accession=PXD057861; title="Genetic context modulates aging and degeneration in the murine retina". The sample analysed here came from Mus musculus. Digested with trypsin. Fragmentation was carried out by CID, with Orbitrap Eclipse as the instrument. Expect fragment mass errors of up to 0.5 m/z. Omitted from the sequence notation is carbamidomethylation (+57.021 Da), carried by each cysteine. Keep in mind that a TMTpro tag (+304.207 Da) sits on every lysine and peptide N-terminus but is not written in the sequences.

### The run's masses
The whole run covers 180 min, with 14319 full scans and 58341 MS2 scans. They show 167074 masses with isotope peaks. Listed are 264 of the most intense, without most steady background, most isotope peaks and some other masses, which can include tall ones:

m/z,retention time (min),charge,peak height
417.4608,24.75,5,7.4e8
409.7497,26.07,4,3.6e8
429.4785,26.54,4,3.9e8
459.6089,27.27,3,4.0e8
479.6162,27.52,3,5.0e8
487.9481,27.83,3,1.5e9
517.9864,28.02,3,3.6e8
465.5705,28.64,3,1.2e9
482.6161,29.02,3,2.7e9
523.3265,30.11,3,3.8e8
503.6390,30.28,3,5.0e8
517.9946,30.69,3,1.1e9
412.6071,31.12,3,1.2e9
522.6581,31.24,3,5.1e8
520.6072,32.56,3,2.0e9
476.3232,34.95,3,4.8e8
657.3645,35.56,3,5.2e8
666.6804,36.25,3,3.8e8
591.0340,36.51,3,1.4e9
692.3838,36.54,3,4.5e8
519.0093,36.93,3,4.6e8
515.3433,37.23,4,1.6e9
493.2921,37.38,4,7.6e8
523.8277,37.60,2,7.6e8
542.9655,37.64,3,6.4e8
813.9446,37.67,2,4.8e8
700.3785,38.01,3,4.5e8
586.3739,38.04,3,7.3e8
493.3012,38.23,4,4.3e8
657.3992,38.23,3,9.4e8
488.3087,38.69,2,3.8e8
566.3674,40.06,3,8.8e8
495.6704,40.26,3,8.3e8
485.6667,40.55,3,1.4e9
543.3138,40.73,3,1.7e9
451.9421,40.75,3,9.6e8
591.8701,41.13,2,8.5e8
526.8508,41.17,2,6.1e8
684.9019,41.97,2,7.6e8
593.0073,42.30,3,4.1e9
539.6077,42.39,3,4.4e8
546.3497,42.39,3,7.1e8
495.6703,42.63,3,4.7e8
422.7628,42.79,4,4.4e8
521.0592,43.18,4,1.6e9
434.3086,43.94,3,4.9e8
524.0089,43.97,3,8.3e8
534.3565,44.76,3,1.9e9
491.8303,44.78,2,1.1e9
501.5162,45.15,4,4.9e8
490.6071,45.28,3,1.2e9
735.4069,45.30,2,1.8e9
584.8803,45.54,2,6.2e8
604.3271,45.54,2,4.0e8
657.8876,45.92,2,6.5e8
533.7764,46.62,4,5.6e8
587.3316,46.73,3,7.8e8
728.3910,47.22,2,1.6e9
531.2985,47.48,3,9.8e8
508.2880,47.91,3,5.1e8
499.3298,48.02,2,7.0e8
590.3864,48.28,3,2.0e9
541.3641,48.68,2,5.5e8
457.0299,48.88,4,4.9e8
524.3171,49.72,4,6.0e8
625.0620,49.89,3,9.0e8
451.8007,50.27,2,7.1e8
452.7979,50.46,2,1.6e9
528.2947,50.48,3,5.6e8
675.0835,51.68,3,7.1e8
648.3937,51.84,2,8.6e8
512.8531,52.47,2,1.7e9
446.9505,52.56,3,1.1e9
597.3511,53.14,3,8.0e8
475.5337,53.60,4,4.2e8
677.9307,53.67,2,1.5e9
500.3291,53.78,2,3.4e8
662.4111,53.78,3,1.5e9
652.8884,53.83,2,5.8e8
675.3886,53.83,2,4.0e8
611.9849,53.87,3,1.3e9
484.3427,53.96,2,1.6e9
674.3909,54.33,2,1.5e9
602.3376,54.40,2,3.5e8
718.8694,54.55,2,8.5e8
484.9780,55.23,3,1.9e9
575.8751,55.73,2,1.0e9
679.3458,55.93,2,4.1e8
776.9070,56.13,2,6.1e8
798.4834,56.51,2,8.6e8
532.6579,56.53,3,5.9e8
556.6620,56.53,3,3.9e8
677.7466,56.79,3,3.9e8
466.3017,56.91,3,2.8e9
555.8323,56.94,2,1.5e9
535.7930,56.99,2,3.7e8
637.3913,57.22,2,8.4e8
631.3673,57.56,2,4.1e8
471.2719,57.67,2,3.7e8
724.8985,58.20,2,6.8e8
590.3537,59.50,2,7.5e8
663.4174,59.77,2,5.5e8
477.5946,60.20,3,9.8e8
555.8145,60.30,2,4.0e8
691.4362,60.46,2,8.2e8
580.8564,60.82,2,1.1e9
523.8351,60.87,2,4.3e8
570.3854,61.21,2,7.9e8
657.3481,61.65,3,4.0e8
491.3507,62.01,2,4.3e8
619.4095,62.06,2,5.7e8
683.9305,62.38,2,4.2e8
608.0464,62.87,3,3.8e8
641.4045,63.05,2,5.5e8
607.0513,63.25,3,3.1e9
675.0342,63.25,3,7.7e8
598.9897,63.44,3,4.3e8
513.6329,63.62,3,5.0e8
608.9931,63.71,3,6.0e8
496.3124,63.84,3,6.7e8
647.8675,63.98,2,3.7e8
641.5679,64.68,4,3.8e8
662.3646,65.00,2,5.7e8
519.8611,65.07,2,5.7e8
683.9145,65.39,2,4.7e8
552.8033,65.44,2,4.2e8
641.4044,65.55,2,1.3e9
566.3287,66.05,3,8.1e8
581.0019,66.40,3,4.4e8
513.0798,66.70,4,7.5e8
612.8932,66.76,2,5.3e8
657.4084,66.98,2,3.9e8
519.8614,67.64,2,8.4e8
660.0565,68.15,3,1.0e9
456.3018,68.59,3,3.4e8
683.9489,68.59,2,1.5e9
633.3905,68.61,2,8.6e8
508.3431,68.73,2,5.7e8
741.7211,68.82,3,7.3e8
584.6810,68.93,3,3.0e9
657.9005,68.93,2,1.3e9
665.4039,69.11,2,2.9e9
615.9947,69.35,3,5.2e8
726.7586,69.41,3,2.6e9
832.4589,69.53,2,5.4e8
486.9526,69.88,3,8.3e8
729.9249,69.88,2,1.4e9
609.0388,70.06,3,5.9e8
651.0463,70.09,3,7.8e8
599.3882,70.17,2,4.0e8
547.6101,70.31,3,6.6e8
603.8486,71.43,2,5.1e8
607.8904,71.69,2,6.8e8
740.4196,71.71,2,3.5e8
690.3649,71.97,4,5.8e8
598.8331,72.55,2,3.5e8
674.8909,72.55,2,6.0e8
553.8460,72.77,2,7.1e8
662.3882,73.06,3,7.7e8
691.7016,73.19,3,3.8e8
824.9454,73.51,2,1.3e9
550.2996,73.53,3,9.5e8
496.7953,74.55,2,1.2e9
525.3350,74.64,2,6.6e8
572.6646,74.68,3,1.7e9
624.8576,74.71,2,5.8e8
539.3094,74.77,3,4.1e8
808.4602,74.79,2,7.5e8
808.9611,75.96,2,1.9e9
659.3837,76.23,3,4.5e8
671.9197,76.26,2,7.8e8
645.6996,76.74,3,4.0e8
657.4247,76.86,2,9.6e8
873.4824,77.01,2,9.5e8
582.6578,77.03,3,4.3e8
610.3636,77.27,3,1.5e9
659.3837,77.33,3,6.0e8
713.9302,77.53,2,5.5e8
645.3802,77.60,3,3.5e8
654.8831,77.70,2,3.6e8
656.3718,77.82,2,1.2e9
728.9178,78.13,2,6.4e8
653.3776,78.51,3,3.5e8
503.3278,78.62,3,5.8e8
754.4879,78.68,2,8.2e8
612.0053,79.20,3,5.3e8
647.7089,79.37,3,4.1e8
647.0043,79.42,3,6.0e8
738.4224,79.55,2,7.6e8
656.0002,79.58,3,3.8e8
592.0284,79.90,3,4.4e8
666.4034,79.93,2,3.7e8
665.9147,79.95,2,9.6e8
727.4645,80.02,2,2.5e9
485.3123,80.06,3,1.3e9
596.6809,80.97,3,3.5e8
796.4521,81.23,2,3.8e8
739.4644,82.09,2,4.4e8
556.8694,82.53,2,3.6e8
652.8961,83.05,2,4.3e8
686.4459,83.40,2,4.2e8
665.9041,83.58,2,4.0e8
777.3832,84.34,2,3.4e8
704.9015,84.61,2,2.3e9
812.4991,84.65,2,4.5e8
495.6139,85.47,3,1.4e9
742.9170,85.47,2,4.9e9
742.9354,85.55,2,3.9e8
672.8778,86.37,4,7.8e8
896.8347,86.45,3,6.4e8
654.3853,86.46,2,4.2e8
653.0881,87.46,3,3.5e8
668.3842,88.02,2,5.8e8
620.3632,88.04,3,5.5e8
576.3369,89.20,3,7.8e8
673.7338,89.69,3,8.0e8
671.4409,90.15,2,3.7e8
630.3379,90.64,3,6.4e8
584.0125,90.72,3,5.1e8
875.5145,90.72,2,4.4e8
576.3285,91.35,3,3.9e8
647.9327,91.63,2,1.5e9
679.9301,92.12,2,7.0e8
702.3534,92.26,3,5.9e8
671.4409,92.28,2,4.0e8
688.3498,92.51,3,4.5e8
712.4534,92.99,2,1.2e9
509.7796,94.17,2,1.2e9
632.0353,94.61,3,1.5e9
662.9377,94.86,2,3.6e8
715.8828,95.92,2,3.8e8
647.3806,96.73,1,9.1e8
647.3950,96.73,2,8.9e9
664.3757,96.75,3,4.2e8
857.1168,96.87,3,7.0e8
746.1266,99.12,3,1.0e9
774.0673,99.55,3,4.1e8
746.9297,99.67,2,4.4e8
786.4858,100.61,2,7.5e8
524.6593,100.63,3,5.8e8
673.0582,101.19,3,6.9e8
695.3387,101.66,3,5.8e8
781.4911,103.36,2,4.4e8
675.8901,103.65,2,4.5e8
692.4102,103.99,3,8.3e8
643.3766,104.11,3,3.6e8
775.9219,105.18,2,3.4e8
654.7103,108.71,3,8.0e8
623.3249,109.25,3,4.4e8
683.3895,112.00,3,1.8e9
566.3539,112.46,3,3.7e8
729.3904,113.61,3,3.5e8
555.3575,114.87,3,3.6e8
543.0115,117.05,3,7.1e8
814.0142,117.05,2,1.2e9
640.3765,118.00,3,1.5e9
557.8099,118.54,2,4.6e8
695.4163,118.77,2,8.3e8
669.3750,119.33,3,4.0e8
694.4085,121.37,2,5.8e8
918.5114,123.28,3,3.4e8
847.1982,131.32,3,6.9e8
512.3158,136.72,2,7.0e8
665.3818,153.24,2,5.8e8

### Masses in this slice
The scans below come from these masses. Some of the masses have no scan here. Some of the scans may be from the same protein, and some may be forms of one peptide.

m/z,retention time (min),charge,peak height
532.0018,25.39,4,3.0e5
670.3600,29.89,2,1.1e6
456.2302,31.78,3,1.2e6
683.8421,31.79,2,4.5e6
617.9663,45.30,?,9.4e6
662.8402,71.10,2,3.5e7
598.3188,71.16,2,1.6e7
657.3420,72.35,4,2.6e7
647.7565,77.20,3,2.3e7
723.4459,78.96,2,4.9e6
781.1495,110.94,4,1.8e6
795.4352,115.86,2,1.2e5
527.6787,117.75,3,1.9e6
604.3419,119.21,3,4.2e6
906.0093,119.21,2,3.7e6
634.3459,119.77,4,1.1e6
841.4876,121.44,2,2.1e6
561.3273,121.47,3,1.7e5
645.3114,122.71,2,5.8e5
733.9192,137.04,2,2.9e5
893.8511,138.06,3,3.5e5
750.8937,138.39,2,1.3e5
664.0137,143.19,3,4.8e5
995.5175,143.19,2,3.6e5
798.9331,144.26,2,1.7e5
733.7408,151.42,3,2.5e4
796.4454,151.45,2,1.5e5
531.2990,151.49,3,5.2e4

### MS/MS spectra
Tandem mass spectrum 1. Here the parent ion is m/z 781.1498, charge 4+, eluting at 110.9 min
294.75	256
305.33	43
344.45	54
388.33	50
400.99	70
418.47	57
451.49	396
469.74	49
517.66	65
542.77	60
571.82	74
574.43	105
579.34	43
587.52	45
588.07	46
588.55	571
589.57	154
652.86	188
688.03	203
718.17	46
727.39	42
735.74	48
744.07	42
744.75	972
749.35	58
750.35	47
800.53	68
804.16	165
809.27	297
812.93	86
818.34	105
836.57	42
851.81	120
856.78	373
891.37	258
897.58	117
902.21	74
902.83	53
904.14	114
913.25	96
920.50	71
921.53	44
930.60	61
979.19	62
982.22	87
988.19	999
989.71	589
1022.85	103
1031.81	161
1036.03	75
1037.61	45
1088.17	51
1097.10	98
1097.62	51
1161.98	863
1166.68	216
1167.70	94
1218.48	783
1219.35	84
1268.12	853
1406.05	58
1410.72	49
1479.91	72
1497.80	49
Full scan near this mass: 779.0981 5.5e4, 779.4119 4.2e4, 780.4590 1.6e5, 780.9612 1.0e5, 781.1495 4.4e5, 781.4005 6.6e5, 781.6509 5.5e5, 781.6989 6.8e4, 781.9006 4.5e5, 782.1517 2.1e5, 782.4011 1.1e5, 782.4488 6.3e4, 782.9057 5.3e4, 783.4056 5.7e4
Assignment: ICSWSLDMLSHPQDSMELVHK
P(correct): 99%
Source protein: Cytoplasmic dynein 1 intermediate chain 2 (Dync1i2, O88487)
Fragment matches: 988.19 = b14(2+), 744.75 = y10(2+), 1161.98 = b17(2+), 1218.48 = b18(2+), 588.55 = y2, 451.49 = y1, 856.78 = y12(2+), 809.27 = b11-H2O(2+), 891.37 = b20(3+), 294.75 = y2(2+), 1166.68 = b7, 652.86 = y14(3+), 804.16 = y11-H2O(2+), 1031.81 = b15(2+), 589.57 = y2 M+1, 851.81 = b4, 904.14 = y13-H2O(2+), 574.43 = y7(2+), 818.34 = b11(2+), 1022.85 = b15-H2O(2+), 1097.10 = b16(2+), 913.25 = y13(2+), 1167.70 = b7 M+1, 812.93 = y11(2+), 1036.03 = y15(2+), 1479.91 = b10-H2O, 920.50 = b5-H2O, 400.99 = y4(2+), 800.53 = y4, 930.60 = b13(2+), 418.47 = b1, 344.45 = y3(2+), 1088.17 = b16-H2O(2+), 1410.72 = b9, 1497.80 = b10, 921.53 = b5-H2O M+1

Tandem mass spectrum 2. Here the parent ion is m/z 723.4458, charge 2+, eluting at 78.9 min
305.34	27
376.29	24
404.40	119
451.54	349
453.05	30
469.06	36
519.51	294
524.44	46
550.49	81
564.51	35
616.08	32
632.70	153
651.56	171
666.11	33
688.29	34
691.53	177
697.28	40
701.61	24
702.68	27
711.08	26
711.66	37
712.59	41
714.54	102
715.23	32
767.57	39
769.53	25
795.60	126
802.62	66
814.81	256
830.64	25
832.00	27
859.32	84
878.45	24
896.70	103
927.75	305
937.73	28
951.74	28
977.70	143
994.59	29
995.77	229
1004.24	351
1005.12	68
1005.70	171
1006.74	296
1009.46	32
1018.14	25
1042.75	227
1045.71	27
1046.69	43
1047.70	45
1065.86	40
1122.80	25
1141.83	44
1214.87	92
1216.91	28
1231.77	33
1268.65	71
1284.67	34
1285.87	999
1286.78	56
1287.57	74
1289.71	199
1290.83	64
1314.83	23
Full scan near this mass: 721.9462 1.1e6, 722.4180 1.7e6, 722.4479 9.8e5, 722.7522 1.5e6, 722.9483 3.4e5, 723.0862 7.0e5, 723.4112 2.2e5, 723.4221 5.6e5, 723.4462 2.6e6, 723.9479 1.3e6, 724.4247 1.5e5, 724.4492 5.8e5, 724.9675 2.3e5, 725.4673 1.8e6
Assignment: VDIYTVK
P(correct): 99%
Source protein: Protein arginine N-methyltransferase 1 (Prmt1, Q9JIF0) (or a close relative)
Fragment matches: 451.54 = y1, 927.75 = y5, 519.51 = b2, 814.81 = y4, 995.77 = b6, 1042.75 = y6, 651.56 = y3, 632.70 = b3, 977.70 = b6-H2O, 795.60 = b4, 404.40 = b1, 896.70 = b5, 714.54 = precursor-H2O(2+), 550.49 = y2

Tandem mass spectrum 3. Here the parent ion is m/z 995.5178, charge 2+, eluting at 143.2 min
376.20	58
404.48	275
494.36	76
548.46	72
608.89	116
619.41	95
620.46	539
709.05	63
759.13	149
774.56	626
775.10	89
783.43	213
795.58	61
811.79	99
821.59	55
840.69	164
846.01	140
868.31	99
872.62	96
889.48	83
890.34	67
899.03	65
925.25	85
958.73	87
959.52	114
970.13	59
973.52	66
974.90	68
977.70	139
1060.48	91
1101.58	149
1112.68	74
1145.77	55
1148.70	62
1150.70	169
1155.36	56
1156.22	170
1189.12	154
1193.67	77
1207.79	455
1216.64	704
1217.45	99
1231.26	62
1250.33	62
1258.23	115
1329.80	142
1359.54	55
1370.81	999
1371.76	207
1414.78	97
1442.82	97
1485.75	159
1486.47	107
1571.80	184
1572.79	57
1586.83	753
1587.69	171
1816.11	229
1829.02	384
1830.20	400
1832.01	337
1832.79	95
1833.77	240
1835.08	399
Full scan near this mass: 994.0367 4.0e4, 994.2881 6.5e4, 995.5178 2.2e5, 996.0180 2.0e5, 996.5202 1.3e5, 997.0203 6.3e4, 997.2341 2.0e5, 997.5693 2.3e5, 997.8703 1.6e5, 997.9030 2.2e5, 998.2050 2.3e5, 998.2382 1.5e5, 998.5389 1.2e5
Assignment: VTDYGFNDILEMLR
P(correct): 99%
Source protein: Retinal guanylyl cyclase 2 (Gucy2f, Q5SDA5)
Fragment matches: 1370.81 = y11, 1586.83 = y13, 1216.64 = b8, 774.56 = y6, 620.46 = b3, 1207.79 = y10, 404.48 = b1, 1816.11 = b13, 783.43 = b4, 1371.76 = y11 M+1, 1571.80 = b11, 1587.69 = y13 M+1, 1150.70 = y9, 840.69 = b5, 1485.75 = y12, 1101.58 = b7, 1329.80 = b9, 959.52 = a6, 1217.45 = b8 M+1, 1442.82 = b10, 1414.78 = a10, 872.62 = y7-NH3, 889.48 = y7, 548.46 = y4, 376.20 = a1, 1572.79 = b11 M+1

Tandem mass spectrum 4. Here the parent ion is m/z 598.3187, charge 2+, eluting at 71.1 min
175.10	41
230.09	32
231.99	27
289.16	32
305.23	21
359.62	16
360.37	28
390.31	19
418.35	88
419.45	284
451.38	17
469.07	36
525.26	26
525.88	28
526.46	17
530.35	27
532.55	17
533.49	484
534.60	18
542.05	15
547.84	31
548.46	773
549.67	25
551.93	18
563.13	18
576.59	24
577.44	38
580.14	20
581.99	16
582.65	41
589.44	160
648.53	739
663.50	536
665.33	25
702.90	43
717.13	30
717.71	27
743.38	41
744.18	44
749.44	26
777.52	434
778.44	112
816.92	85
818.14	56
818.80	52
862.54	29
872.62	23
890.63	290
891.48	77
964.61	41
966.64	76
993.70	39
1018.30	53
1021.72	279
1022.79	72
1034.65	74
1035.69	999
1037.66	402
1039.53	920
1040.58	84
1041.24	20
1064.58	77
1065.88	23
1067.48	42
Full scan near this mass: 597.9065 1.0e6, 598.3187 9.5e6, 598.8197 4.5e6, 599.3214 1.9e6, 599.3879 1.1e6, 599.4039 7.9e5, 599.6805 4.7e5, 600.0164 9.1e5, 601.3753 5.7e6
Assignment: LDDELMR
P(correct): 99%
Source protein: Ketimine reductase mu-crystallin (Crym, O54983)
Fragment matches: 548.46 = y4, 648.53 = b3, 663.50 = y5, 533.49 = b2, 777.52 = b4, 890.63 = b5, 419.45 = y3, 1021.72 = b6, 589.44 = precursor-H2O(2+), 778.44 = y6, 418.35 = b1, 891.48 = b5 M+1, 1022.79 = b6 M+1, 993.70 = a6, 530.35 = y4-H2O, 872.62 = b5-H2O, 534.60 = b2 M+1

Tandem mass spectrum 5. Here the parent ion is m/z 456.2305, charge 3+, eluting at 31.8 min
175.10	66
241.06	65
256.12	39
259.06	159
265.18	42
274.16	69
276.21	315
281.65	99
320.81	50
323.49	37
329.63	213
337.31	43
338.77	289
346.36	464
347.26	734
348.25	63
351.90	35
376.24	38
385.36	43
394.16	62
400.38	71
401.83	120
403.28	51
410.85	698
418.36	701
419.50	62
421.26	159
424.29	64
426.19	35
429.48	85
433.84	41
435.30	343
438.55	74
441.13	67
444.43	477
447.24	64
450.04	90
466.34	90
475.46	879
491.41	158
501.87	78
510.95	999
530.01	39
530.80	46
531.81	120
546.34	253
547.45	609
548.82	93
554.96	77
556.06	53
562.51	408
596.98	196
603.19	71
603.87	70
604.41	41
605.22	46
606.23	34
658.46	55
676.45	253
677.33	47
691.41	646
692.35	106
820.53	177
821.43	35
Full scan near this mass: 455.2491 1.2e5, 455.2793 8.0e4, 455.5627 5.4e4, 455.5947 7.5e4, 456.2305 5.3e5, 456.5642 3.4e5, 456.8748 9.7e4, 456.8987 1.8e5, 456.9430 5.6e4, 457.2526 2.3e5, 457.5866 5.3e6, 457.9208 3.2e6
Assignment: ADAEEEAATR
P(correct): 99%
Source protein: Cytoplasmic dynein 1 intermediate chain 2 (Dync1i2, O88487)
Fragment matches: 510.95 = b7(2+), 475.46 = b6(2+), 347.26 = y3, 418.36 = y4, 410.85 = b5(2+), 691.41 = b4, 547.45 = y5, 562.51 = b3, 276.21 = y2, 338.77 = y6(2+), 546.34 = b8(2+), 676.45 = y6, 596.98 = b9(2+), 820.53 = b5, 491.41 = b2, 401.83 = b5-H2O(2+), 692.35 = b4 M+1, 466.34 = b6-H2O(2+), 400.38 = y4-H2O, 175.10 = y1, 419.50 = y4 M+1, 403.28 = y7(2+), 677.33 = y6 M+1, 376.24 = b1, 821.43 = b5 M+1

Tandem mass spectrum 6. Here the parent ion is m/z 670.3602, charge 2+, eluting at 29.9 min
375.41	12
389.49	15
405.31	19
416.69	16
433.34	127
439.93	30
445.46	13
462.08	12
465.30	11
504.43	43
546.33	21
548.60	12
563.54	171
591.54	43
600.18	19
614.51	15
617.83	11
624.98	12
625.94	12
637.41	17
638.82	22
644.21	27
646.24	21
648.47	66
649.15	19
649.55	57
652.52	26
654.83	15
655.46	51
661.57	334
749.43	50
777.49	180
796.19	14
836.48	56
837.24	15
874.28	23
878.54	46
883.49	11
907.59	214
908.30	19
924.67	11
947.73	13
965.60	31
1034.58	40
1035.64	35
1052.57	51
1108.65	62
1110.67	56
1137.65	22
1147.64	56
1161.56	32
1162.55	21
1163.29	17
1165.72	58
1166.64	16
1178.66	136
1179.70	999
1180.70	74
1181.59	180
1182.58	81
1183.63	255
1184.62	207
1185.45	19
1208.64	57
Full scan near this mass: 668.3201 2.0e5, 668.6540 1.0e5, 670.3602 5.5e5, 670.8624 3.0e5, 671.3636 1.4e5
Assignment: QASGETSSLR
P(correct): 99%
Source protein: Zinc finger protein castor homolog 1 (Casz1, Q9CWL2)
Fragment matches: 661.57 = precursor-H2O(2+), 907.59 = y9, 777.49 = b5, 563.54 = y5 or a3, 433.34 = b1, 648.47 = b4, 1165.72 = b9, 836.48 = y8, 1147.64 = b9-H2O, 1052.57 = b8, 749.43 = y7, 878.54 = b6, 591.54 = b3, 504.43 = b2, 1034.58 = b8-H2O, 965.60 = b7, 1137.65 = a9, 546.33 = y5-NH3, 1166.64 = b9 M+1

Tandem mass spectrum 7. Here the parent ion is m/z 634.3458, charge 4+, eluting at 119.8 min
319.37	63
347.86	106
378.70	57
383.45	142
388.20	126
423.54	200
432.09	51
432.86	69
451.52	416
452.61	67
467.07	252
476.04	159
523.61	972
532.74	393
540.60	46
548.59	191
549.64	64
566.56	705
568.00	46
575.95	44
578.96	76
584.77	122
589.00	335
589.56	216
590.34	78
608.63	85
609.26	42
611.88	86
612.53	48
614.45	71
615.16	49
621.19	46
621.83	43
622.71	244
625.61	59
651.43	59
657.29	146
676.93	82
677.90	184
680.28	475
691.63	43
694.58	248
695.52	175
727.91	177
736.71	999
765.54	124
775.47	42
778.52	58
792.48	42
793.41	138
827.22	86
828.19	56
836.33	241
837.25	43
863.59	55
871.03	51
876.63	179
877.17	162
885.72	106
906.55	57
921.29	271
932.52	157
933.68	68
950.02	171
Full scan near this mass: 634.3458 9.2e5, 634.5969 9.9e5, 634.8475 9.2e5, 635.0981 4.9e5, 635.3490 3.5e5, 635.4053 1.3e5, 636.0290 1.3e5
Assignment: WVTTASLLDYDTVAGADK
P(correct): 99%
Source protein: Splicing factor 3B subunit 3 (Sf3b3, Q921M3)
Fragment matches: 736.71 = y11(2+), 566.56 = y2, 680.28 = y10(2+), 451.52 = y1, 532.74 = b7(2+), 589.00 = b8(2+), 921.29 = b14(2+), 694.58 = y4, 622.71 = y9(2+), 836.33 = b12(2+), 876.63 = b13-H2O(2+), 383.45 = y5(2+), 793.41 = y12(2+), 765.54 = y5, 885.72 = b13(2+), 347.86 = y4(2+), 827.22 = b12-H2O(2+), 452.61 = y1 M+1, 691.63 = b3, 792.48 = b4

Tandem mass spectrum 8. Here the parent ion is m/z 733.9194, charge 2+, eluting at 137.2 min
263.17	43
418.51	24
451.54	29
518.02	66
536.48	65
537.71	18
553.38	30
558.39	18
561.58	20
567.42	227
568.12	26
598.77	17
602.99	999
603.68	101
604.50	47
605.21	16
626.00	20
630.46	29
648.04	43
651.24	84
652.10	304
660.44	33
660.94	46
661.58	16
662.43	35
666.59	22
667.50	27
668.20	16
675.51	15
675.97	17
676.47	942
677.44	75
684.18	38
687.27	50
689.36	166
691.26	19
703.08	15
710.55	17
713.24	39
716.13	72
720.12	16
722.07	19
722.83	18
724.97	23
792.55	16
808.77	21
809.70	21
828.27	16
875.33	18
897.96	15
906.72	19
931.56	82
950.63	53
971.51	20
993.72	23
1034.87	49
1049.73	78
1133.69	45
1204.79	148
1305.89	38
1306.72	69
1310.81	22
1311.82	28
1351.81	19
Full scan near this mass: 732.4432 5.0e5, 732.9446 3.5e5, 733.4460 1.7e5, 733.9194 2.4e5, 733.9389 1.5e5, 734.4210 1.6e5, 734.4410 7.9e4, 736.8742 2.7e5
Assignment: LGAVFNQVAFP
P(correct): 90%
Source protein: Splicing factor 3B subunit 3 (Sf3b3, Q921M3)
Fragment matches: 1204.79 = b9, 1049.73 = y10, 1133.69 = b8, 263.17 = y2, 418.51 = b1, 724.97 = precursor-H2O(2+), 1351.81 = b10, 792.55 = b5

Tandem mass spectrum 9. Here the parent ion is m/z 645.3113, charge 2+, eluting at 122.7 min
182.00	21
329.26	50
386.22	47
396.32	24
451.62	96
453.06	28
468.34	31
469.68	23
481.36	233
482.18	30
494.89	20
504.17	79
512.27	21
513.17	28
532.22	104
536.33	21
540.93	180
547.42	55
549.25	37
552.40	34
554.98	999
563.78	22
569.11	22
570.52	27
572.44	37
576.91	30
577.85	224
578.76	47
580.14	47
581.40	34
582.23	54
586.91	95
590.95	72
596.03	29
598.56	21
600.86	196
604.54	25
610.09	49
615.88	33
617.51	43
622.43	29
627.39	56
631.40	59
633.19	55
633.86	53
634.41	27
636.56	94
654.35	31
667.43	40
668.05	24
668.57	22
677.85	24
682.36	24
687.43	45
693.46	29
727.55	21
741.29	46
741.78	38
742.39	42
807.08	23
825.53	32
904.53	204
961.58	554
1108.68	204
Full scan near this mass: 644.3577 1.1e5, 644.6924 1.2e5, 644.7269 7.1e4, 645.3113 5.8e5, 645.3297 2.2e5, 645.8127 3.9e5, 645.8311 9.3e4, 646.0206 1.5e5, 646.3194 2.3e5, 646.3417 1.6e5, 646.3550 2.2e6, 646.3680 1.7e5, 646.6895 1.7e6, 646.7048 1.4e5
Assignment: YWSYGFY
P(correct): 99%
Source protein: Keratin associated protein 20-21 (Krtap20-21, Q8BIG3) (or a close relative), a common contaminant
Fragment matches: 961.58 = b5, 1108.68 = b6, 904.53 = b4, 636.56 = precursor-H2O(2+), 329.26 = y2, 386.22 = y3, 549.25 = y4, 468.34 = b1, 654.35 = b2

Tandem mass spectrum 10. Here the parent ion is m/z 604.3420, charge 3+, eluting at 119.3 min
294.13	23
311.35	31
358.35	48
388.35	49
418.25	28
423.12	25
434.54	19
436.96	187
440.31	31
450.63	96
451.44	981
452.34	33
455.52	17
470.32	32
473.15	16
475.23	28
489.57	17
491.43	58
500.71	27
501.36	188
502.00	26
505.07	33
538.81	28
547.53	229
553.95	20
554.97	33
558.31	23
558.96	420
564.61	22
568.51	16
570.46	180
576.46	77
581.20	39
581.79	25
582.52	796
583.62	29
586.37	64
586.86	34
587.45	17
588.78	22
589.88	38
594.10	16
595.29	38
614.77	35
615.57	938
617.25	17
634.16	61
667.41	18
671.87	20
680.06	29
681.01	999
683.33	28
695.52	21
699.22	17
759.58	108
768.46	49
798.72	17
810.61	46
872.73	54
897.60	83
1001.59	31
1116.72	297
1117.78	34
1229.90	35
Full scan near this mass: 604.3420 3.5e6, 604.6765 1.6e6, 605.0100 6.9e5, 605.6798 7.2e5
Assignment: ELPDLEDLMK
P(correct): 99%
Source protein: Glyoxalase domain-containing protein 4 (Glod4, Q9CPV4)
Fragment matches: 681.01 = b9(2+), 451.44 = y1, 615.57 = b8(2+), 582.52 = y2, 558.96 = b7(2+), 1116.72 = b7, 547.53 = b2, 501.36 = b6(2+), 436.96 = b5(2+), 759.58 = b4, 872.73 = b5, 810.61 = y4, 1229.90 = b8, 1117.78 = b7 M+1, 452.34 = y1 M+1, 470.32 = y5(2+), 1001.59 = b6, 583.62 = y2 M+1, 695.52 = y3

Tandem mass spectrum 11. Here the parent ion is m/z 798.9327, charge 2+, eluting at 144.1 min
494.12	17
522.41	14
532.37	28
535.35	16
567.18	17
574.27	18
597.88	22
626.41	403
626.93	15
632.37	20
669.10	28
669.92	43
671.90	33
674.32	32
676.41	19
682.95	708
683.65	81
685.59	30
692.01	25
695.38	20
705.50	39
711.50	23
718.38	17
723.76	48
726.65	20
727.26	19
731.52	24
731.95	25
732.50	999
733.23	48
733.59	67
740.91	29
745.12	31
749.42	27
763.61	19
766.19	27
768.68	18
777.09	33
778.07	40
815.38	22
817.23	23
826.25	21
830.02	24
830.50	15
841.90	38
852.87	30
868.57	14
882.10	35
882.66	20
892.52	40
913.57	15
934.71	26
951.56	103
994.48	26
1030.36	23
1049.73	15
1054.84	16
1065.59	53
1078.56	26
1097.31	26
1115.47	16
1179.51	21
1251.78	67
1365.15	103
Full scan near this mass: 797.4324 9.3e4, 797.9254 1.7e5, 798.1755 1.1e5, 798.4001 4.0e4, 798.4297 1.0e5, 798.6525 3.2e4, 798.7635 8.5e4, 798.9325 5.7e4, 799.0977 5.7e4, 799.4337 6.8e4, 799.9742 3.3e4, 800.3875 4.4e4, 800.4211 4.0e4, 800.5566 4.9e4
Assignment: LTWFVNEGLVD
P(correct): 90%
Source protein: Bifunctional glutamate/proline--tRNA ligase (Eprs1, Q8CGC7)
Fragment matches: 951.56 = b5, 1365.15 = b9, 1251.78 = b8, 1065.59 = b6, 892.52 = y8, 705.50 = b3, 532.37 = y5, 1078.56 = y9, 1179.51 = y10

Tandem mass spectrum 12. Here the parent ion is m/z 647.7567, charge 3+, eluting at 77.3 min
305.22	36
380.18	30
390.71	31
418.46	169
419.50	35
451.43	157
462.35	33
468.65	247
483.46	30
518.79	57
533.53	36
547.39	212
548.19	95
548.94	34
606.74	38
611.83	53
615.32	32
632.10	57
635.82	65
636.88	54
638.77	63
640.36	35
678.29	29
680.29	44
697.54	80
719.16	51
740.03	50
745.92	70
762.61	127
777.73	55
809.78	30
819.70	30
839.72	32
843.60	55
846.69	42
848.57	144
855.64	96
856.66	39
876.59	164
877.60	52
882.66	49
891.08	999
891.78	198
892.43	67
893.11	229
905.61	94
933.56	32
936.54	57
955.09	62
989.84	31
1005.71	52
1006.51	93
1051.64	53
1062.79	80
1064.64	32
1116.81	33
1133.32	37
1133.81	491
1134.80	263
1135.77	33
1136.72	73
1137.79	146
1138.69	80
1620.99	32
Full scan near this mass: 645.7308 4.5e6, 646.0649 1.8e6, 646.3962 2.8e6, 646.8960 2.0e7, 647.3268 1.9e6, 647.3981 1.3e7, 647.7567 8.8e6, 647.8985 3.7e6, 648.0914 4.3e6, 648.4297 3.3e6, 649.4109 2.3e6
Assignment: KTPDILTLK
P(correct): 90%
Source protein: Serine and arginine rich splicing factor 8 (Srsf19, A2RRY9)
Fragment matches: 468.65 = b3(2+), 547.39 = y2-NH3, 891.78 = y5, 451.43 = y1, 1006.51 = y6

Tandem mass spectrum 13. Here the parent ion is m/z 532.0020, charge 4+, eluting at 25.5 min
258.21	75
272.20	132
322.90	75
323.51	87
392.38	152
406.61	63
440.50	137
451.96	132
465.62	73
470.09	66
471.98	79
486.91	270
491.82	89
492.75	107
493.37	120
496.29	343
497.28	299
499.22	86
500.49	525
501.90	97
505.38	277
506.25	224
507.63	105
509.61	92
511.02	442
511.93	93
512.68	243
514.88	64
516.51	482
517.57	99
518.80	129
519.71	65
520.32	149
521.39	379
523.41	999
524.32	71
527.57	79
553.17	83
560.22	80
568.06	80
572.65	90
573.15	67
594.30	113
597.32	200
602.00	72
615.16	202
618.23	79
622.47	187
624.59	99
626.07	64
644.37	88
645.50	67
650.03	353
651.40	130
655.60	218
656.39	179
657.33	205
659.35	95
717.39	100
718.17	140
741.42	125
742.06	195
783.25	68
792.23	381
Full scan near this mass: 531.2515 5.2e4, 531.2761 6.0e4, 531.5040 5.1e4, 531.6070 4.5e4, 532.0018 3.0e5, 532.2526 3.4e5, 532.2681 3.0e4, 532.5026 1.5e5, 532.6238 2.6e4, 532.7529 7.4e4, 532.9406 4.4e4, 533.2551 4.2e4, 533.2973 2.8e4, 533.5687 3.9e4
Assignment: THTGERPYPCTECGR
P(correct): 95%
Source protein: Zinc finger protein 771 (Znf771, Q8BJ90)
Fragment matches: 792.23 = y13(2+), 521.39 = y4, 622.47 = y5, 392.38 = y3, 440.50 = y7(2+), 741.42 = y12(2+), 322.90 = b3(2+), 406.61 = b1

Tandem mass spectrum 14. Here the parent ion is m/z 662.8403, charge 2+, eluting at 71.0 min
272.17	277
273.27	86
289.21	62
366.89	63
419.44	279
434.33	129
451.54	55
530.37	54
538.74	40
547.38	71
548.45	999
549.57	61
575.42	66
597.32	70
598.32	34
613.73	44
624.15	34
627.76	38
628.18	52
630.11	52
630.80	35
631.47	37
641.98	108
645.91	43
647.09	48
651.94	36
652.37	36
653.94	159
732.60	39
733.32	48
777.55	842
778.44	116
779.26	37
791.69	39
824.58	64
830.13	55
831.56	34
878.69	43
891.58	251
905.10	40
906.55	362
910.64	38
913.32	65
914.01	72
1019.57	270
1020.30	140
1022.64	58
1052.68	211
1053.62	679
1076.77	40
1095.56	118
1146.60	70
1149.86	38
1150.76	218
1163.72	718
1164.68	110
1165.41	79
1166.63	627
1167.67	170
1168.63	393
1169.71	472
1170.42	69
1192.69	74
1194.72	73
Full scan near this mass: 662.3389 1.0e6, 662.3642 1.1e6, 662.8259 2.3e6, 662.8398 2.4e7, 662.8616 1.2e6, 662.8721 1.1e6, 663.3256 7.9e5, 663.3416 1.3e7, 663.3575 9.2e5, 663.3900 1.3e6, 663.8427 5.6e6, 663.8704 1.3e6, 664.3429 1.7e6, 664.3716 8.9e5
Compared with scan 4, the neutral mass is about 129.04 Da heavier. The peaks in common include scan 4's y3, y4 and y6. Moved by the same mass: scan 4's b1 to 547.38 (b2 here), b3 to 777.55 (b4 here), b4 to 906.55 (b5 here), b5 to 1019.57 (b6 here), b6 to 1150.76 (b7 here).
Assignment: ELDDELMR
P(correct): 99%
Source protein: Ketimine reductase mu-crystallin (Crym, O54983)
Fragment matches: 548.45 = y4, 777.55 = b4, 906.55 = b5, 419.44 = y3, 1019.57 = b6, 891.58 = y7, 1150.76 = b7, 653.94 = precursor-H2O(2+), 434.33 = b1, 778.44 = y6, 547.38 = b2, 289.21 = y2-NH3, 549.57 = y4 M+1, 530.37 = y4-H2O, 779.26 = y6 M+1

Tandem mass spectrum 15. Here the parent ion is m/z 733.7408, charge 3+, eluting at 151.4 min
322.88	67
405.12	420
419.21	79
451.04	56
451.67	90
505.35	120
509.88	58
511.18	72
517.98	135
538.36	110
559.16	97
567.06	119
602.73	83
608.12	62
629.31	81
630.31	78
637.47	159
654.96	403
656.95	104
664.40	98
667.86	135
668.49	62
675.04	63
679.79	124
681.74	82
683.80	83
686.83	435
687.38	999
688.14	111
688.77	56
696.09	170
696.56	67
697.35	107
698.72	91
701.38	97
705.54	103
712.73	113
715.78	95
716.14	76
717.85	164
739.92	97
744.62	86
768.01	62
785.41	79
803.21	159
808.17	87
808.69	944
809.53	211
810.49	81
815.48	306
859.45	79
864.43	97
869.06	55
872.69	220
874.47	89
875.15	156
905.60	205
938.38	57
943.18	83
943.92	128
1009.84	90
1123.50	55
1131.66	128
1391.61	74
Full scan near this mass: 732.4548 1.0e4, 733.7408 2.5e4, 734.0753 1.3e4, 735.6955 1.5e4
Assignment: FQGMPGIGGSPGITGSK
P(correct): 99%
Source protein: Collagen alpha-1(IV) chain (Col4a1, P02463)
Fragment matches: 686.83 = b12-H2O(2+), 405.12 = y5(2+), 696.09 = b12(2+), 637.47 = b3, 803.21 = b14(2+), 875.15 = b16(2+), 1131.66 = b9-H2O, 538.36 = y2, 874.47 = y16(2+), 696.56 = y4

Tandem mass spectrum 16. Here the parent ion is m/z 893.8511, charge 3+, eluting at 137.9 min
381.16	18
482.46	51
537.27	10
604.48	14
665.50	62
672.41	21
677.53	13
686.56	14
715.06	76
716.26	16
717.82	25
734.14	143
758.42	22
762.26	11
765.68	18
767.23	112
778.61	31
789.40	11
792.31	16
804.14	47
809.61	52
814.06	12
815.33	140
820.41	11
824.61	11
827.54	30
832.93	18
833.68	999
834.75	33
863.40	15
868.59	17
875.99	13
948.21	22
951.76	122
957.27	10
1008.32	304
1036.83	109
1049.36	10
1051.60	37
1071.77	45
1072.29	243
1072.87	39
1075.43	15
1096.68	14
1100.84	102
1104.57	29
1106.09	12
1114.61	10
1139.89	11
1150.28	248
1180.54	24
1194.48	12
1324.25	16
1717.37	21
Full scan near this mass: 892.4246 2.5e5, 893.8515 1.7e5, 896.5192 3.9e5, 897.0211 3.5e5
Assignment: LLKPPGSDVLCILGAGVQAY
P(correct): 99%
Source protein: Ketimine reductase mu-crystallin (Crym, O54983)
Fragment matches: 833.68 = b19(3+), 1008.32 = b13(2+), 1150.28 = b17(2+), 1072.29 = b15(2+), 815.33 = b10(2+), 951.76 = b12(2+), 1036.83 = b14(2+), 1100.84 = b16(2+), 665.50 = y7, 482.46 = b3(2+), 1051.60 = y10, 778.61 = y8

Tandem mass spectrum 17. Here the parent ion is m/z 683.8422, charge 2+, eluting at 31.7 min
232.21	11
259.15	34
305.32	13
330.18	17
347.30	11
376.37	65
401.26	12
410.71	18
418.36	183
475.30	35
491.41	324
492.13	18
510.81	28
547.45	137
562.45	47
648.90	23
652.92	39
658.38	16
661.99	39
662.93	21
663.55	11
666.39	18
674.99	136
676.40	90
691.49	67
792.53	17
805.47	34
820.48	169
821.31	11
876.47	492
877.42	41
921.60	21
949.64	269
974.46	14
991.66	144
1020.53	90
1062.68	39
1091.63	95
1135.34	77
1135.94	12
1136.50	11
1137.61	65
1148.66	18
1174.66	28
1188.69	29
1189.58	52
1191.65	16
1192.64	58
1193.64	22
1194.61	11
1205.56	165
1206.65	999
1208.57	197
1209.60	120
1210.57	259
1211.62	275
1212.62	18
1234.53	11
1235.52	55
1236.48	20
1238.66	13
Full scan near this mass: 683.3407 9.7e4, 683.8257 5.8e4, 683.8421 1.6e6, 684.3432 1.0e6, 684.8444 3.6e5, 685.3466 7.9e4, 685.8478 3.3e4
Same neutral mass as scan 5, in a different charge state and at about the same time. The peaks in common include scan 5's b2, b3, b4, b5, y3, y4, y5 and y6.
Assignment: ADAEEEAATR
P(correct): 99%
Source protein: Cytoplasmic dynein 1 intermediate chain 2 (Dync1i2, O88487)
Fragment matches: 876.47 = y8, 491.41 = b2, 949.64 = b6, 418.36 = y4, 820.48 = b5, 991.66 = y9, 547.45 = y5, 674.99 = precursor-H2O(2+), 1091.63 = b8, 1020.53 = b7, 676.40 = y6, 691.49 = b4, 376.37 = b1, 1192.64 = b9, 562.45 = b3, 877.42 = y8 M+1, 805.47 = y7, 1174.66 = b9-H2O, 1193.64 = b9 M+1, 921.60 = a6, 347.30 = y3, 821.31 = b5 M+1

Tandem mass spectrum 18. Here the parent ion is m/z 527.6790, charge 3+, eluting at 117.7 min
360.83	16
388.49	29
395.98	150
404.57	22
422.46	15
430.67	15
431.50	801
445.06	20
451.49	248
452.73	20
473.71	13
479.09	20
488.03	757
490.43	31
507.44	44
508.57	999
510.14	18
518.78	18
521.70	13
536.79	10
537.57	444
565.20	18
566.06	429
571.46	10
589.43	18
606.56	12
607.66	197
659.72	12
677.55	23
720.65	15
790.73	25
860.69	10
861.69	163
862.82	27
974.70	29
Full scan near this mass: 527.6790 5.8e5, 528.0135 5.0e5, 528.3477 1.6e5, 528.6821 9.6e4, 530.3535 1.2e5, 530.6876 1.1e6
Assignment: VSSVLALVGK
P(correct): 90%
Other candidates: LSTALALVGK 10%
Source protein: Cytoglobin (Cygb, Q9CX80)
Fragment matches (best match): 508.57 = y2, 431.50 = b6(2+), 488.03 = b7(2+), 537.57 = b8(2+), 566.06 = b9(2+), 451.49 = y1, 607.66 = y3, 861.69 = b6, 395.98 = b5(2+), 490.43 = y2-H2O, 974.70 = b7, 862.82 = b6 M+1, 790.73 = b5, 677.55 = b4, 404.57 = b1, 479.09 = b7-H2O(2+)

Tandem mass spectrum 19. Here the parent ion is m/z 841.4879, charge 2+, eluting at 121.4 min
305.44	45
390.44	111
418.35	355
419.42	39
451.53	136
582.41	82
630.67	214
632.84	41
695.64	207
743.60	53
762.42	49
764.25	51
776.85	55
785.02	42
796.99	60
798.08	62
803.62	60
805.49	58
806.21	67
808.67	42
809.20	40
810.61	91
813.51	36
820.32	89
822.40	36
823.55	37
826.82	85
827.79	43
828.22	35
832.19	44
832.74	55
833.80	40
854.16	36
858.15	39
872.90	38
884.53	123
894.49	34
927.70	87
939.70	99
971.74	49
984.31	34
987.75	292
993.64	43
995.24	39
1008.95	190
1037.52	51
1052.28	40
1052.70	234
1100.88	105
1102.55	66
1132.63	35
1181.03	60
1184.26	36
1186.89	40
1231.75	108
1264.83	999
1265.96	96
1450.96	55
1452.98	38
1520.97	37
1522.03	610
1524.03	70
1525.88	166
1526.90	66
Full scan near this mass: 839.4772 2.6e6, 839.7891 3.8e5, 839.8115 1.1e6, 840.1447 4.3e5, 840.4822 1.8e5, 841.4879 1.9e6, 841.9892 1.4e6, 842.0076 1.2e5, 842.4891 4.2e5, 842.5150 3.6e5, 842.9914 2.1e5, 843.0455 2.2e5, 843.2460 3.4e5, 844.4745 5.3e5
Against scan 10, the neutral mass is about 129.04 Da lighter. Recurring here: that scan's y1, y2, y3 and y4. Shifted by that mass: that scan's b2 to 418.35 (b1 here), b4 to 630.67 (b3 here), b5 to 743.60 (b4 here), b7 to 987.75 (b6 here), b8 to 1100.88 (b7 here).
Assignment: LPDLEDLMK
P(correct): 99%
Source protein: Glyoxalase domain-containing protein 4 (Glod4, Q9CPV4)
Fragment matches: 1264.83 = y8, 418.35 = b1, 987.75 = b6, 1052.70 = y6, 630.67 = b3, 695.64 = y3, 451.53 = y1, 390.44 = a1, 1231.75 = b8, 1100.88 = b7, 939.70 = y5, 1265.96 = y8 M+1, 810.61 = y4, 582.41 = y2, 832.74 = precursor-H2O(2+), 743.60 = b4, 419.42 = b1 M+1

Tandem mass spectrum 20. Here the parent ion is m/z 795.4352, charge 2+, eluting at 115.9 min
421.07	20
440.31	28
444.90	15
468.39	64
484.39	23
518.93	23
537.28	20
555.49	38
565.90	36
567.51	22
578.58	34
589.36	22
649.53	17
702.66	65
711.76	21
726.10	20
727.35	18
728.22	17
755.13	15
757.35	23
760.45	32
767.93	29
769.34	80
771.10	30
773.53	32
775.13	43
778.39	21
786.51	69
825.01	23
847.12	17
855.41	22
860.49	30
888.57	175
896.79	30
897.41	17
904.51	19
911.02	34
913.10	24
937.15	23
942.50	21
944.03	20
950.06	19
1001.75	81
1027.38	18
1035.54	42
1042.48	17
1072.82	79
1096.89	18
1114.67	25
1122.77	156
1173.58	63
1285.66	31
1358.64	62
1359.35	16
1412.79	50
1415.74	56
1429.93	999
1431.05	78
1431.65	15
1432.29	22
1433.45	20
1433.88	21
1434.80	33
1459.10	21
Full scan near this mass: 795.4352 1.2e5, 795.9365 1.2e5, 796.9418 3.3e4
Assignment: YSFWLATIER
P(correct): 99%
Source protein: Collagen alpha-1(IV) chain (Col4a1, P02463)
Fragment matches: 888.57 = b4 or y7, 1122.77 = y9, 1001.75 = b5, 1072.82 = b6, 468.39 = b1, 1173.58 = b7, 1415.74 = b9, 555.49 = b2, 860.49 = a4, 440.31 = a1, 589.36 = y5

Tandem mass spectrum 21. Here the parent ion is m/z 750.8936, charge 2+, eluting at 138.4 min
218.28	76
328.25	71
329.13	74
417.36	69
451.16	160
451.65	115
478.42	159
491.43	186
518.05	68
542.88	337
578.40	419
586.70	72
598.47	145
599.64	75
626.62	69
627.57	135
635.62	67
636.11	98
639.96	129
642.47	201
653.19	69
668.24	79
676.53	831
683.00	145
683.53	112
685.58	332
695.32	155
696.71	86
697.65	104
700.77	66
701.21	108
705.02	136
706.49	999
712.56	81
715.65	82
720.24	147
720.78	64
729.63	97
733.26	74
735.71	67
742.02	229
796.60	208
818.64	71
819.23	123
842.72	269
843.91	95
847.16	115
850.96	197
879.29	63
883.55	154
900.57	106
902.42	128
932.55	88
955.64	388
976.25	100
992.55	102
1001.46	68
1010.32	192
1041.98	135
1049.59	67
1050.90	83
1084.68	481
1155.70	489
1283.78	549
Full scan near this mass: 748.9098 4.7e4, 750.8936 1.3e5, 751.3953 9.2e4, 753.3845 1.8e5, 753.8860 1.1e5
Assignment: WFGFLEAQQA
P(correct): 99%
Source protein: Bifunctional glutamate/proline--tRNA ligase (Eprs1, Q8CGC7)
Fragment matches: 1283.78 = b8, 1155.70 = b7, 1084.68 = b6, 955.64 = b5, 742.02 = precursor-H2O(2+), 491.43 = b1, 992.55 = y9-H2O, 218.28 = y2, 328.25 = y3-H2O, 417.36 = y4

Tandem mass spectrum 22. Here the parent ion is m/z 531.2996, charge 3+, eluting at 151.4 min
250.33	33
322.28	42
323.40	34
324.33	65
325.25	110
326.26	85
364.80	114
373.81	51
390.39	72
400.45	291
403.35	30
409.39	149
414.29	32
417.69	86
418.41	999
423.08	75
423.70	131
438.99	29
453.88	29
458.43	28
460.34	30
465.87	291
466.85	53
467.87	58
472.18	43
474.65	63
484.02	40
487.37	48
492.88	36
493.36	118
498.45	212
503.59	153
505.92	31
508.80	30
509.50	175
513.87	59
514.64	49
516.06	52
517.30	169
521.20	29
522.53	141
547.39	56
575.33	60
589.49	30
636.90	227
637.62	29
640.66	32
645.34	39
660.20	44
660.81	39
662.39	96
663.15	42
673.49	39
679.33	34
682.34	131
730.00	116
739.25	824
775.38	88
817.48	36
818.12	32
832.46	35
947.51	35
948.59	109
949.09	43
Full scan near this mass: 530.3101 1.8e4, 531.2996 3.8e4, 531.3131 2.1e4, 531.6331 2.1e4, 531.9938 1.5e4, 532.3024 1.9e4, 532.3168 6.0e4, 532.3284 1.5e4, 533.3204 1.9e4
Assignment: LAGVTALSCWLP
P(correct): 85%
Source protein: Acyl-protein thioesterase 1 (Lypla1, P97823)
Fragment matches: 418.41 = b1, 739.25 = b11(2+), 465.87 = b7(2+), 400.45 = b6-H2O(2+), 509.50 = b8(2+), 409.39 = b6(2+), 682.34 = b10(2+), 730.00 = b11-H2O(2+), 662.39 = y5, 775.38 = y6, 390.39 = a1, 575.33 = y4, 817.48 = b6, 947.51 = y8

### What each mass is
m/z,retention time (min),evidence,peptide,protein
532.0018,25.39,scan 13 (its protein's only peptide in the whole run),THTGERPYPCTECGR,Znf771 (rests on one peptide)
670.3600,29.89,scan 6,QASGETSSLR,Casz1
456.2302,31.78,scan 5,ADAEEEAATR,Dync1i2
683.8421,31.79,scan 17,ADAEEEAATR,Dync1i2
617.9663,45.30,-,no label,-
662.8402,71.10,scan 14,ELDDELMR,Crym
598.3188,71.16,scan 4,LDDELMR,Crym
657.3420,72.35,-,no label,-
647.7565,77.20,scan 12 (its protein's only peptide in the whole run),KTPDILTLK,Srsf19 (rests on one peptide)
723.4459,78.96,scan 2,VDIYTVK,Prmt1 (or a close relative)
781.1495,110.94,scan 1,ICSWSLDMLSHPQDSMELVHK,Dync1i2
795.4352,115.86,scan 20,YSFWLATIER,Col4a1
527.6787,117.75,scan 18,VSSVLALVGK,Cygb
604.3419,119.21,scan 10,ELPDLEDLMK,Glod4
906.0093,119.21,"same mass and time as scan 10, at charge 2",ELPDLEDLMK,Glod4
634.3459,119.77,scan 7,WVTTASLLDYDTVAGADK,Sf3b3
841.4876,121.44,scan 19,LPDLEDLMK,Glod4
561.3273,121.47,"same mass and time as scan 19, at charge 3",LPDLEDLMK,Glod4
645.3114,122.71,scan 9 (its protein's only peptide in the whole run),YWSYGFY,"Krtap20-21 (or a close relative), a contaminant (rests on one peptide)"
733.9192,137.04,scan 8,LGAVFNQVAFP,Sf3b3
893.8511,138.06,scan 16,LLKPPGSDVLCILGAGVQAY,Crym
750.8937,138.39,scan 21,WFGFLEAQQA,Eprs1
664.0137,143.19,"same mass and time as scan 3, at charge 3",VTDYGFNDILEMLR,Gucy2f
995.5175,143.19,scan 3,VTDYGFNDILEMLR,Gucy2f
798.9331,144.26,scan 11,LTWFVNEGLVD,Eprs1
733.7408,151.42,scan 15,FQGMPGIGGSPGITGSK,Col4a1
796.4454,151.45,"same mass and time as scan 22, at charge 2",LAGVTALSCWLP,Lypla1
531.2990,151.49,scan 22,LAGVTALSCWLP,Lypla1

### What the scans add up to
- Scans 1, 5 and 17: 2 peptides of Cytoplasmic dynein 1 intermediate chain 2 (Dync1i2, O88487). These scans cover residues 381-401 and 600-609 of its 612 residues.
- Scans 4, 14 and 16: 3 peptides of Ketimine reductase mu-crystallin (Crym, O54983). These scans cover residues 129-148 and 234-241 of its 313 residues.
- Scans 7 and 8: 2 peptides of Splicing factor 3B subunit 3 (Sf3b3, Q921M3). These scans cover residues 770-780 and 1032-1049 of its 1217 residues.
- Scans 10 and 19: 2 peptides of Glyoxalase domain-containing protein 4 (Glod4, Q9CPV4). These scans cover residues 210-219 of its 298 residues.
- Scans 11 and 21: 2 peptides of Bifunctional glutamate/proline--tRNA ligase (Eprs1, Q8CGC7). These scans cover residues 150-159 and 438-448 of its 1512 residues.
- Scans 15 and 20: 2 peptides of Collagen alpha-1(IV) chain (Col4a1, P02463). These scans cover residues 1288-1304 and 1629-1638 of its 1669 residues.